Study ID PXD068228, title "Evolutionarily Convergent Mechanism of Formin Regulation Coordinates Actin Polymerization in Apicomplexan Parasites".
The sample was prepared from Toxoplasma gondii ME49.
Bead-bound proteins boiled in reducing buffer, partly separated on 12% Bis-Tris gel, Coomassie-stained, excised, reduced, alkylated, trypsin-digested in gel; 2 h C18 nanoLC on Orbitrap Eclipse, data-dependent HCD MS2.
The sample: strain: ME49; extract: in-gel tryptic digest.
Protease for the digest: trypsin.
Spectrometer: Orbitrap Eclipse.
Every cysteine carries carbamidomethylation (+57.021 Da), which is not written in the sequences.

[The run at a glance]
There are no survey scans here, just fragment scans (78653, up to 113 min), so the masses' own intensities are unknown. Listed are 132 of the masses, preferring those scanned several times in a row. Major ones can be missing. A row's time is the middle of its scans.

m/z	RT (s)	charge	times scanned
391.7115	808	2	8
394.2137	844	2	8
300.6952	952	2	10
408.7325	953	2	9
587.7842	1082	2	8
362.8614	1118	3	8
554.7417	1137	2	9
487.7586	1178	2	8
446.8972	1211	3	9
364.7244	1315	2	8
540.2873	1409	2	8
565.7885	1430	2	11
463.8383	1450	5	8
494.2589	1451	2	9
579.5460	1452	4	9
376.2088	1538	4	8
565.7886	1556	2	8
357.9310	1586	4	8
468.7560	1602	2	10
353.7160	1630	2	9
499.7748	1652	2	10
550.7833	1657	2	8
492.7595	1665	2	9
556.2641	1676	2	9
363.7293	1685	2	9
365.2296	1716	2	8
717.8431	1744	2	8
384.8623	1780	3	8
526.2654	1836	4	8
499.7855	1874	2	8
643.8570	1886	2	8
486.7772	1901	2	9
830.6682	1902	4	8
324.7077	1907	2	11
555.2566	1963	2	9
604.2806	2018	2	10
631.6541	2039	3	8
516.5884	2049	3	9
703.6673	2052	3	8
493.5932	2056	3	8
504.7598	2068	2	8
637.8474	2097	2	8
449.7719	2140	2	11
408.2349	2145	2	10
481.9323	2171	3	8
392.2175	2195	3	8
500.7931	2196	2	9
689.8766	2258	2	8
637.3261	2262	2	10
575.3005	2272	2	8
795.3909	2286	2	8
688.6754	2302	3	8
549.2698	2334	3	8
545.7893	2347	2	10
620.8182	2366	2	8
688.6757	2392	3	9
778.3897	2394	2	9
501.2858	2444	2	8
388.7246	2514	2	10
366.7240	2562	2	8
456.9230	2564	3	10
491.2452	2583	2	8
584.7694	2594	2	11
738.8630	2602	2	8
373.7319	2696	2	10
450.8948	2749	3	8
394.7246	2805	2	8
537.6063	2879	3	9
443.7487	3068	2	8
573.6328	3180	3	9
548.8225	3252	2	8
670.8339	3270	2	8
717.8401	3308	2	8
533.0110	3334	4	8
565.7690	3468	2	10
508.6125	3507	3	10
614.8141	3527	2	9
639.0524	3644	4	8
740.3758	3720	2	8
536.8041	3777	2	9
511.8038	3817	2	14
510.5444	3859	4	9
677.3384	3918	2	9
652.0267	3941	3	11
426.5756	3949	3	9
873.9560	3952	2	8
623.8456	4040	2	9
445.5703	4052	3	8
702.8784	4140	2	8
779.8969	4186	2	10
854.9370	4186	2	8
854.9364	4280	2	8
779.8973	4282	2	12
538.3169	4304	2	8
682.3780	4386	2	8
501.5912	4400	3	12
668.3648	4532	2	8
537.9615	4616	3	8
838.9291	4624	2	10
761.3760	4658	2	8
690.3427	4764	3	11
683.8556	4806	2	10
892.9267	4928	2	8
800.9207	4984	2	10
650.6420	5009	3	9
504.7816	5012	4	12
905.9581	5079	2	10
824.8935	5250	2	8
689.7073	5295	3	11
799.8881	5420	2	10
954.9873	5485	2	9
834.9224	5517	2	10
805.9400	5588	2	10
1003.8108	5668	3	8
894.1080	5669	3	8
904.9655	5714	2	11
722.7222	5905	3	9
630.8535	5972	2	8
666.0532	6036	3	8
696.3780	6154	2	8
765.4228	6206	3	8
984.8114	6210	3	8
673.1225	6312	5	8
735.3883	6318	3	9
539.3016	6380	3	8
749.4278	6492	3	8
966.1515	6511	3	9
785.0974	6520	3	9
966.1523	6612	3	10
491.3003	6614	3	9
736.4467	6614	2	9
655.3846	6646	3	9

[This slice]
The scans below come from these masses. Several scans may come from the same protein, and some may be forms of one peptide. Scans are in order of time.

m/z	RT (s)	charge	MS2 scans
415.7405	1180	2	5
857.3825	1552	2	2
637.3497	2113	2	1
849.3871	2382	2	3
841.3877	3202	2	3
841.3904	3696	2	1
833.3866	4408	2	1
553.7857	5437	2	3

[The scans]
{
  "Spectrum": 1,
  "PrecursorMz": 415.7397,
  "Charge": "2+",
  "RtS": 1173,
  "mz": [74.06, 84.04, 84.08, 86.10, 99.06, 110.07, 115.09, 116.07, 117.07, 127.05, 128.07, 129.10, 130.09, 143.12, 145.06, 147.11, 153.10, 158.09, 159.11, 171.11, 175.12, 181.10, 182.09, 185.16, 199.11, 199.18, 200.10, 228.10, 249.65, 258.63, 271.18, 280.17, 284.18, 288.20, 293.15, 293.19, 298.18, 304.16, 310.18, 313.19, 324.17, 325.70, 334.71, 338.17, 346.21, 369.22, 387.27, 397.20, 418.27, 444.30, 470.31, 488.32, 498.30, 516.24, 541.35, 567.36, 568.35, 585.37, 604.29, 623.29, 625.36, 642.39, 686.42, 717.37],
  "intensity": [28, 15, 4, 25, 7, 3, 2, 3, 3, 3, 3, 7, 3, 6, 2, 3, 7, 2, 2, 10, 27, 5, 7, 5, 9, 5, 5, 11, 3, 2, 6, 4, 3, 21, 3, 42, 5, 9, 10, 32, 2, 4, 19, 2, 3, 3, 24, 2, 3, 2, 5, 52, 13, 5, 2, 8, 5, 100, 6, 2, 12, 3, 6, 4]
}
Peptide candidates:
* GSTPTVLR, 99%
Labelled peaks: imm. T = 74.06 | imm. L/I = 86.10 | a_2 = 117.07 | b_2-18 = 127.05 | b_2 = 145.06 | y_1-17 = 158.09 | internal TP-28 = 171.11 | y_1 = 175.12 | internal TP-18 = 181.10 | internal TP = 199.11 | b_3-18 = 228.10 | y_2-17 = 271.18 | internal PTV-18 = 280.17 | y_5-18^2 = 284.18 | y_2 = 288.20 | y_5^2 = 293.19 | internal PTV = 298.18 | y_6-18^2 = 334.71 | y_3 = 387.27 | y_4-18 = 470.31 | y_4 = 488.32 | y_5-18 = 567.36 | y_5-17 = 568.35 | y_5 = 585.37 | y_6 = 686.42

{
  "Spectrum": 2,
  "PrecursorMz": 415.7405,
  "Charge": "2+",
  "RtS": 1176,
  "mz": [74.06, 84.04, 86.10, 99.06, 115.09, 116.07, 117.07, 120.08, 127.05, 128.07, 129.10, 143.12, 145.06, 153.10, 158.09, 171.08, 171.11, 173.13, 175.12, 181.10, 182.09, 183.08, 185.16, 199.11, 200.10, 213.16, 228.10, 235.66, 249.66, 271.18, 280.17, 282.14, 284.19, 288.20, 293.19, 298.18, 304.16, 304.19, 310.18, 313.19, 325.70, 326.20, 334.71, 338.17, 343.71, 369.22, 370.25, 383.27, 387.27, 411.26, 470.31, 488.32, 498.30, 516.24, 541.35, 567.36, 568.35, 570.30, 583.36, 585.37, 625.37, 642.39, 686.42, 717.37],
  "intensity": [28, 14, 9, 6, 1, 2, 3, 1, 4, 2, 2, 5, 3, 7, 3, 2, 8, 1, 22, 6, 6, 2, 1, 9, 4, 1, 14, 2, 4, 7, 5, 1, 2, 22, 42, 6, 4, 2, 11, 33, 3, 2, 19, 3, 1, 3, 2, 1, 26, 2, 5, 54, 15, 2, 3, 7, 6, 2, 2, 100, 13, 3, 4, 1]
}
The same precursor as scan 1 and at about the same time. Recurring here: scan 1's b_2, y_1, y_2, y_3, y_4, y_5, y_5^2 and y_6.
Peptide candidates:
* GSTPTVLR, 99%
Labelled peaks: imm. T = 74.06 | imm. L/I = 86.10 | a_2 = 117.07 | b_2-18 = 127.05 | b_2 = 145.06 | y_1-17 = 158.09 | internal TP-28 = 171.11 | y_1 = 175.12 | internal TP-18 = 181.10 | internal VL-28 = 185.16 | internal TP = 199.11 | internal VL = 213.16 | b_3-18 = 228.10 | y_4-18^2 = 235.66 | y_2-17 = 271.18 | internal PTV-18 = 280.17 | y_5-18^2 = 284.19 | y_2 = 288.20 | y_5^2 = 293.19 | internal PTV = 298.18 | y_6-18^2 = 334.71 | y_6^2 = 343.71 | y_3-17 = 370.25 | y_3 = 387.27 | internal PTVL = 411.26 | y_4-18 = 470.31 | y_4 = 488.32 | y_5-18 = 567.36 | y_5-17 = 568.35 | y_5 = 585.37 | y_6 = 686.42

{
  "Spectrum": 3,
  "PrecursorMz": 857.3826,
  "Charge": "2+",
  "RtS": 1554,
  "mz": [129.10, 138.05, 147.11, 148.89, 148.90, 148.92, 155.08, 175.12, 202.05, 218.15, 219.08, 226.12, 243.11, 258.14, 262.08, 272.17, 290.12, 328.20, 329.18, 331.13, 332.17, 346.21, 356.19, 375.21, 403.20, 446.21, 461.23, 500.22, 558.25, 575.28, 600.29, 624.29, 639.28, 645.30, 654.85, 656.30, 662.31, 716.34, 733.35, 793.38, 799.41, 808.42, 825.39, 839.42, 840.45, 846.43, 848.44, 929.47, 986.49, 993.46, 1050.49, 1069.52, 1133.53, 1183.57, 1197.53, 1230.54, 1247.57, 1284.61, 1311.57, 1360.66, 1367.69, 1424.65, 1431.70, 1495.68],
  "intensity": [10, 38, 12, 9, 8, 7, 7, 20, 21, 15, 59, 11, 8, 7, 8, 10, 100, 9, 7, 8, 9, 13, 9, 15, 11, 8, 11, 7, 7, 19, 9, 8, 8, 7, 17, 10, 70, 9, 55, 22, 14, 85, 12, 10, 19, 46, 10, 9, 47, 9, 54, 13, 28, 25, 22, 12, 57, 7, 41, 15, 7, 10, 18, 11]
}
Peptide candidates:
* AM(+15.99)ALNM(+31.99)GMLASNDQAK, 50%
* AM(+15.99)ALNMGM(+31.99)LASNDQAK, 40%
Labelled peaks, taking the likeliest candidate: y_1-18 = 129.10 | y_1 = 147.11 | b_2-64 = 155.08 | y_2 = 218.15 | b_2 = 219.08 | b_3-64 = 226.12 | b_3 = 290.12 | y_3-18 = 328.20 | y_3-17 = 329.18 | internal M(+15.99)AL = 332.17 | y_3 = 346.21 | a_4 = 375.21 | b_4 = 403.20 | y_4 = 461.23 | b_5-17 = 500.22 | y_5-17 = 558.25 | y_5 = 575.28 | y_6 = 662.31 | y_7 = 733.35 | y_8 = 846.43 | y_11 = 1197.53 | y_12 = 1311.57 | y_13 = 1424.65 | y_14 = 1495.68

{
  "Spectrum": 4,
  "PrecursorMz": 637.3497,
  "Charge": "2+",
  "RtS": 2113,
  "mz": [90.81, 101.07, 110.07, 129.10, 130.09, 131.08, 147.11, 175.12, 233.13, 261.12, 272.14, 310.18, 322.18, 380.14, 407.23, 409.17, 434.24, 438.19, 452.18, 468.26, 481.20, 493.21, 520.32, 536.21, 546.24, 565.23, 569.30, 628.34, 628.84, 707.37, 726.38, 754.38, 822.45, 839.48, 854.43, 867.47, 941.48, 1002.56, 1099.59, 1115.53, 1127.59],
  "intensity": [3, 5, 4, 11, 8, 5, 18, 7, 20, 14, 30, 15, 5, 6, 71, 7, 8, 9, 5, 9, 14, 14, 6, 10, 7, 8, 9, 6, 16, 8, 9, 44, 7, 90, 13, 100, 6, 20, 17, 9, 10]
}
Peptide candidates:
* RDPVTGQLPYK, 99%
Labelled peaks: imm. Q = 101.07 | y_1-18 = 129.10 | y_1-17 = 130.09 | y_1 = 147.11 | internal PY-28 = 233.13 | internal PY = 261.12 | b_2 = 272.14 | y_2 = 310.18 | y_3 = 407.23 | b_8^2 = 434.24 | b_4 = 468.26 | y_4 = 520.32 | b_5 = 569.30 | precursor-18^2 = 628.34 | precursor-17^2 = 628.84 | b_7 = 754.38 | a_8 = 839.48 | b_8 = 867.47 | y_9 = 1002.56 | y_10-18 = 1099.59 | b_10 = 1127.59

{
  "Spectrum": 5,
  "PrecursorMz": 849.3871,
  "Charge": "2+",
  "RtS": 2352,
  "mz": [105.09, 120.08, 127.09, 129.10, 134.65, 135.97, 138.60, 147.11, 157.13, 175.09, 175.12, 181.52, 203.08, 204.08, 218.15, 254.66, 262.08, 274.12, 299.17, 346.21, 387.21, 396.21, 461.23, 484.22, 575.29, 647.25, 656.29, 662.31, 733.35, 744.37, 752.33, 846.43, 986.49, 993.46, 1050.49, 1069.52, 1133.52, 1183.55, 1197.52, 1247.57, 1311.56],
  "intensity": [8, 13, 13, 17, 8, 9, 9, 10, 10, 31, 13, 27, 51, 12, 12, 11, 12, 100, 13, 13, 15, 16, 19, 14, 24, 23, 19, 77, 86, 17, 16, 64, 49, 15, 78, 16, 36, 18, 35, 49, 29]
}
Peptide candidates:
* AMALNM(+15.99)GM(+15.99)LASNDQAK, 99%
Labelled peaks: y_1-18 = 129.10 | y_1 = 147.11 | a_2 = 175.09 | b_2 = 203.08 | y_2 = 218.15 | internal NM(+15.99) = 262.08 | b_3 = 274.12 | internal ALN = 299.17 | y_3 = 346.21 | b_4 = 387.21 | y_4 = 461.23 | b_5-17 = 484.22 | y_5 = 575.29 | y_12^2 = 656.29 | y_6 = 662.31 | y_7 = 733.35 | y_8 = 846.43 | y_10-64 = 986.49 | y_9 = 993.46 | y_10 = 1050.49 | y_11 = 1197.52 | y_12-64 = 1247.57 | y_12 = 1311.56

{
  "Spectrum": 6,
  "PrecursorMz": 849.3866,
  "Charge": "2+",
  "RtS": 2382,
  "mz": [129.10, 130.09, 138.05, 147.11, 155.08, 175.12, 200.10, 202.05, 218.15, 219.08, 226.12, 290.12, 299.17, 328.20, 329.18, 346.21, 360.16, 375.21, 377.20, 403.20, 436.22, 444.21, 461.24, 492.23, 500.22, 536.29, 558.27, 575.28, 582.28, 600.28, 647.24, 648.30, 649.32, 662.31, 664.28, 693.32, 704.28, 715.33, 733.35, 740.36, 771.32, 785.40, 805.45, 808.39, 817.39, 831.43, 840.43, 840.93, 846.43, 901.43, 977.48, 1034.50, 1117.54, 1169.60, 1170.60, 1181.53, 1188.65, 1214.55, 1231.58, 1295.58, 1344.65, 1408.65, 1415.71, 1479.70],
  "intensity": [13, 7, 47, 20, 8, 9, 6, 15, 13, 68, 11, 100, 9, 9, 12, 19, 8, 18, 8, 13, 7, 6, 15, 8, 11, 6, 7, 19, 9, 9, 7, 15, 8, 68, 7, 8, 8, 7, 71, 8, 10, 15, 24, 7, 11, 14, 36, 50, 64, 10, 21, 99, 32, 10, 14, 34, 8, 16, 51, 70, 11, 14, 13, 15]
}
The same precursor as scan 5. A modification may sit on another residue here, which would move the fragments between the two sites. Recurring here: scan 5's y_1, y_2, y_3, y_4, y_5, y_6, y_7 and y_8.
Peptide candidates:
* AM(+15.99)ALNM(+15.99)GMLASNDQAK, 99%
Labelled peaks: y_1-18 = 129.10 | y_1-17 = 130.09 | y_1 = 147.11 | b_2-64 = 155.08 | internal QA = 200.10 | y_2 = 218.15 | b_2 = 219.08 | b_3-64 = 226.12 | b_3 = 290.12 | internal ALN = 299.17 | y_3-18 = 328.20 | y_3-17 = 329.18 | y_3 = 346.21 | a_4 = 375.21 | b_4 = 403.20 | y_4-17 = 444.21 | y_4 = 461.24 | b_5-17 = 500.22 | y_5 = 575.28 | b_6-64 = 600.28 | y_6 = 662.31 | b_6 = 664.28 | b_7-17 = 704.28 | y_7-18 = 715.33 | y_7 = 733.35 | y_14^2 = 740.36 | precursor-64^2 = 817.39 | y_8 = 846.43 | b_9-64 = 901.43 | y_9 = 977.48 | y_10 = 1034.50 | y_11-64 = 1117.54 | y_11 = 1181.53 | y_12-64 = 1231.58 | y_12 = 1295.58 | y_13 = 1408.65 | y_14-64 = 1415.71 | y_14 = 1479.70

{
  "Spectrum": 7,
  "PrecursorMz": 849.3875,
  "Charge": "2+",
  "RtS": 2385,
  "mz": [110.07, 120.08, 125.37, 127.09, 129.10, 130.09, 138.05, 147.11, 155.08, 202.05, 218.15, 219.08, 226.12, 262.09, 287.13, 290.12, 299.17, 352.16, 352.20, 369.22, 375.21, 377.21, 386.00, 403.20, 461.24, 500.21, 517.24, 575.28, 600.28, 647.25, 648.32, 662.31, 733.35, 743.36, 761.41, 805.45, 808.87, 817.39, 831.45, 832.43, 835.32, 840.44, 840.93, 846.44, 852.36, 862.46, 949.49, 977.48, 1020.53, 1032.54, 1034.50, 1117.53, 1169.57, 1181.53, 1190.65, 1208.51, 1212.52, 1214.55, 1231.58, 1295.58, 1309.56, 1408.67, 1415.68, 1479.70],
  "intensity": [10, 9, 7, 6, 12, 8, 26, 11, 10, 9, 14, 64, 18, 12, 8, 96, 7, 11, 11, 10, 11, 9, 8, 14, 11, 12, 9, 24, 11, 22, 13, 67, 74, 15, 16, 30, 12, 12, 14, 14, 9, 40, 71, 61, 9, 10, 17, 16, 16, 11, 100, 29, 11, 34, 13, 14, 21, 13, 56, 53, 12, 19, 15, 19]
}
The same precursor as scan 5. A modification may sit on another residue here, which would move the fragments between the two sites. Shared peaks include that scan's y_1, y_2, y_4, y_5, y_6, y_7 and y_8.
Peptide candidates:
* AM(+15.99)ALNM(+15.99)GMLASNDQAK, 99%
Labelled peaks: y_1-18 = 129.10 | y_1-17 = 130.09 | y_1 = 147.11 | b_2-64 = 155.08 | y_2 = 218.15 | b_2 = 219.08 | b_3-64 = 226.12 | internal NM(+15.99) = 262.09 | b_3 = 290.12 | internal ALN = 299.17 | a_4 = 375.21 | b_4 = 403.20 | y_4 = 461.24 | b_5-17 = 500.21 | b_5 = 517.24 | y_5 = 575.28 | b_6-64 = 600.28 | b_6-17 = 647.25 | y_6 = 662.31 | y_7 = 733.35 | precursor-64^2 = 817.39 | b_8-17 = 835.32 | y_8 = 846.44 | y_9 = 977.48 | y_10 = 1034.50 | y_11-64 = 1117.53 | y_11 = 1181.53 | y_12-64 = 1231.58 | y_12 = 1295.58 | y_13 = 1408.67 | y_14 = 1479.70

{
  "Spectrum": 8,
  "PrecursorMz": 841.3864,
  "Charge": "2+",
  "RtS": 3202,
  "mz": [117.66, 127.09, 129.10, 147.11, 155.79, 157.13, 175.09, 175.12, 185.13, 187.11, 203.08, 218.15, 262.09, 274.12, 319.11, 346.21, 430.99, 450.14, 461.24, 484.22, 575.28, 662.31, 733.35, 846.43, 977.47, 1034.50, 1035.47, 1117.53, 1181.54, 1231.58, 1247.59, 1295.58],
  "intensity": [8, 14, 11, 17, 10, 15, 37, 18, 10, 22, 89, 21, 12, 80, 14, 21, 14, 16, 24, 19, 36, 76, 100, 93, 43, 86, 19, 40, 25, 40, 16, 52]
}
Compared with scan 6, the neutral mass is about 16.00 Da lighter. The peaks in common include that scan's y_5, y_6, y_7, y_8, y_9, y_10, y_11 and y_12. Shifted by that mass: that scan's b_2 to 203.08, b_3 to 274.12.
Peptide candidates:
* AMALNM(+15.99)GMLASNDQAK, 99%
Labelled peaks: y_1-18 = 129.10 | y_1 = 147.11 | internal AL-28 = 157.13 | a_2 = 175.09 | internal AL = 185.13 | b_2 = 203.08 | y_2 = 218.15 | internal NM(+15.99) = 262.09 | b_3 = 274.12 | internal NM(+15.99)G = 319.11 | y_3 = 346.21 | y_4 = 461.24 | b_5-17 = 484.22 | y_5 = 575.28 | y_6 = 662.31 | y_7 = 733.35 | y_8 = 846.43 | y_9 = 977.47 | y_10 = 1034.50 | y_11 = 1181.54 | y_12-64 = 1231.58 | y_12 = 1295.58

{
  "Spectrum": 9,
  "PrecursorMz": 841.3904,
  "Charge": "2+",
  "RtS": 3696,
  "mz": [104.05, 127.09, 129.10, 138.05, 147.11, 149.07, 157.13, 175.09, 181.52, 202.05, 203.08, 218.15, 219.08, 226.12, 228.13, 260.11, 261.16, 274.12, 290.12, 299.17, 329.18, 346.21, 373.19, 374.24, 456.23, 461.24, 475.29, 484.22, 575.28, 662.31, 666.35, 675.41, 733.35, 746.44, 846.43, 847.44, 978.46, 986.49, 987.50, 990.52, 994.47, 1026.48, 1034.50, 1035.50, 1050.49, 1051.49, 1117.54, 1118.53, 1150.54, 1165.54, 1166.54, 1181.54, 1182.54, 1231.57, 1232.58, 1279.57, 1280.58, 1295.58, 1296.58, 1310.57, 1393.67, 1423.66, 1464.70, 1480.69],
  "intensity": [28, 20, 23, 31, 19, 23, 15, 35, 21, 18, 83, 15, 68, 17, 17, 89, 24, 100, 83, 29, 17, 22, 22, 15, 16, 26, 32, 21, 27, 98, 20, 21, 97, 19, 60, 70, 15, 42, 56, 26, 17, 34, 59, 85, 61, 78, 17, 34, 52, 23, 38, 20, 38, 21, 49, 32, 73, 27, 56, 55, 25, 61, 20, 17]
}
Same precursor as scan 8, but 8 min later. The peaks in common include scan 8's y_4, y_5, y_6, y_7, y_8, y_10, y_11 and y_12.
Peptide candidates:
* AMALNM(+15.99)GMLASNDQAK, 50%
* AMALNMGM(+15.99)LASNDQAK, 30%
* AM(+15.99)ALNMGMLASNDQAK, 15%
Labelled peaks, taking the likeliest candidate: imm. M = 104.05 | y_1-18 = 129.10 | y_1 = 147.11 | a_2 = 175.09 | b_2 = 203.08 | y_2 = 218.15 | b_3 = 274.12 | internal ALN = 299.17 | y_3-17 = 329.18 | y_3 = 346.21 | y_4 = 461.24 | b_5-17 = 484.22 | y_5 = 575.28 | y_6 = 662.31 | y_7 = 733.35 | y_8 = 846.43 | y_10 = 1034.50 | y_11 = 1181.54 | y_12-64 = 1231.57 | y_12 = 1295.58
Probably mixed in: MQLCCDEASITLNK, 2+, precursor 841.88. Ions: b_2 = 260.11 | y_2 = 261.16 | b_3 = 373.19 | y_3 = 374.24 | y_4 = 475.29 | y_6 = 675.41 | y_7 = 746.44 | y_9 = 990.52 | y_10 = 1150.54 | y_11 = 1310.57 | y_12 = 1423.66

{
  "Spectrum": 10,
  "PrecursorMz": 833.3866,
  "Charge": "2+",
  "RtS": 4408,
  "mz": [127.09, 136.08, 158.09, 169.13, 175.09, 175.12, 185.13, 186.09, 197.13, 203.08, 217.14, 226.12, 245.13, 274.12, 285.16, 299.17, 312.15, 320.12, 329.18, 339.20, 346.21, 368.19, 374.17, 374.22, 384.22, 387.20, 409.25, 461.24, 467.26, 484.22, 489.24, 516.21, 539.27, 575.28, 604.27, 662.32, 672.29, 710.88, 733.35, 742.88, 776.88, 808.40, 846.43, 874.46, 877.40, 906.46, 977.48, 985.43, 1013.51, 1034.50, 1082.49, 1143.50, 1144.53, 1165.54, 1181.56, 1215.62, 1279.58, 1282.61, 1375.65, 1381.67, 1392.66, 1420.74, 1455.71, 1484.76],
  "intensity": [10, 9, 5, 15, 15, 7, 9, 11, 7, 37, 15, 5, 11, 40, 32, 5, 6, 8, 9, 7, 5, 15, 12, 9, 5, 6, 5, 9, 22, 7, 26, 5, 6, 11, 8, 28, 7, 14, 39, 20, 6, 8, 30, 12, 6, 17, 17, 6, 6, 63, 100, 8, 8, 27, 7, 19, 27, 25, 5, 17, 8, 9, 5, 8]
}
Compared with scan 8, the neutral mass is about 16.00 Da lighter. Shared peaks include that scan's y_3, y_4, y_5, y_6, y_7, y_8, y_9 and y_10. Shifted by that mass: scan 8's y_11 to 1165.54, y_12 to 1279.58.
Peptide candidates:
* AMALNMGMLASNDQAK, 90%
Labelled peaks: a_2 = 175.09 | internal AL = 185.13 | b_2 = 203.08 | internal ML-28 = 217.14 | internal ML = 245.13 | b_3 = 274.12 | internal ALN = 299.17 | y_3-17 = 329.18 | y_3 = 346.21 | b_4 = 387.20 | y_4 = 461.24 | b_5-17 = 484.22 | y_9^2 = 489.24 | y_5 = 575.28 | y_6 = 662.32 | b_7-17 = 672.29 | y_7 = 733.35 | y_8 = 846.43 | y_9 = 977.48 | y_10 = 1034.50 | y_11 = 1165.54 | y_12 = 1279.58 | y_13-17 = 1375.65 | y_13 = 1392.66

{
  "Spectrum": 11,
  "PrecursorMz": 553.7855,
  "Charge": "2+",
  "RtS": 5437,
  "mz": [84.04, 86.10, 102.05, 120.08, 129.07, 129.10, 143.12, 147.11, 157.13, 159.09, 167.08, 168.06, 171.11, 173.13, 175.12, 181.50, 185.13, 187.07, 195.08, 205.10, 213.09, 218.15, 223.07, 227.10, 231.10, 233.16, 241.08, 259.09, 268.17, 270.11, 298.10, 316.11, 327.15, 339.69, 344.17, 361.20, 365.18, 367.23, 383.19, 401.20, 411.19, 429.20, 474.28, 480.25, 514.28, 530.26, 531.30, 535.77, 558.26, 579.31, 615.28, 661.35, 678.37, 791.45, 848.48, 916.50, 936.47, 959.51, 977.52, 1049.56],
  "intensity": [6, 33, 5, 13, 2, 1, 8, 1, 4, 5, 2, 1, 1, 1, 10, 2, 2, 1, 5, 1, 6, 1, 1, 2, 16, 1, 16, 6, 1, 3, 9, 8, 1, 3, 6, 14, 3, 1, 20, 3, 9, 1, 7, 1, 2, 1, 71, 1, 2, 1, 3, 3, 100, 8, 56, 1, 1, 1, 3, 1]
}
Peptide candidates:
* EEGLFGLWR, 99%
Labelled peaks: imm. E-18 = 84.04 | imm. L/I = 86.10 | a_1 = 102.05 | imm. F = 120.08 | internal GL-28 = 143.12 | imm. W = 159.09 | internal GL = 171.11 | y_1 = 175.12 | internal EG = 187.07 | internal FG = 205.10 | a_2 = 231.10 | b_2-18 = 241.08 | b_2 = 259.09 | b_3-18 = 298.10 | b_3 = 316.11 | y_5^2 = 339.69 | y_2-17 = 344.17 | y_2 = 361.20 | b_4-18 = 411.19 | y_3 = 474.28 | y_4-17 = 514.28 | y_4 = 531.30 | b_5-18 = 558.26 | b_6-18 = 615.28 | y_5-17 = 661.35 | y_5 = 678.37 | y_6 = 791.45 | y_7 = 848.48 | y_8-18 = 959.51 | y_8 = 977.52

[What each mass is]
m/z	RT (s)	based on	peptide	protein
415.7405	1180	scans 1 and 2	GSTPTVLR	OMT
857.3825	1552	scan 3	AM(+15.99)ALNM(+31.99)GMLASNDQAK (site uncertain)	OMT
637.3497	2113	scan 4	RDPVTGQLPYK	OMT
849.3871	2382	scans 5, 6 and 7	AM(+15.99)ALNM(+15.99)GMLASNDQAK	OMT
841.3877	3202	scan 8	AMALNM(+15.99)GMLASNDQAK	OMT
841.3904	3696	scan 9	AMALNM(+15.99)GMLASNDQAK (site uncertain)	OMT
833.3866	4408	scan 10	AMALNMGMLASNDQAK	OMT
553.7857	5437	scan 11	EEGLFGLWR	OMT

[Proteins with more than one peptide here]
- Scans 1, 2, 3, 4, 5, 6, 7, 8, 9, 10 and 11: 4 peptides of 2-oxoglutarate/malate translocase OMT (OMT, A0A125YNC4). These scans cover residues 184-216 and 260-270 of its 323 residues.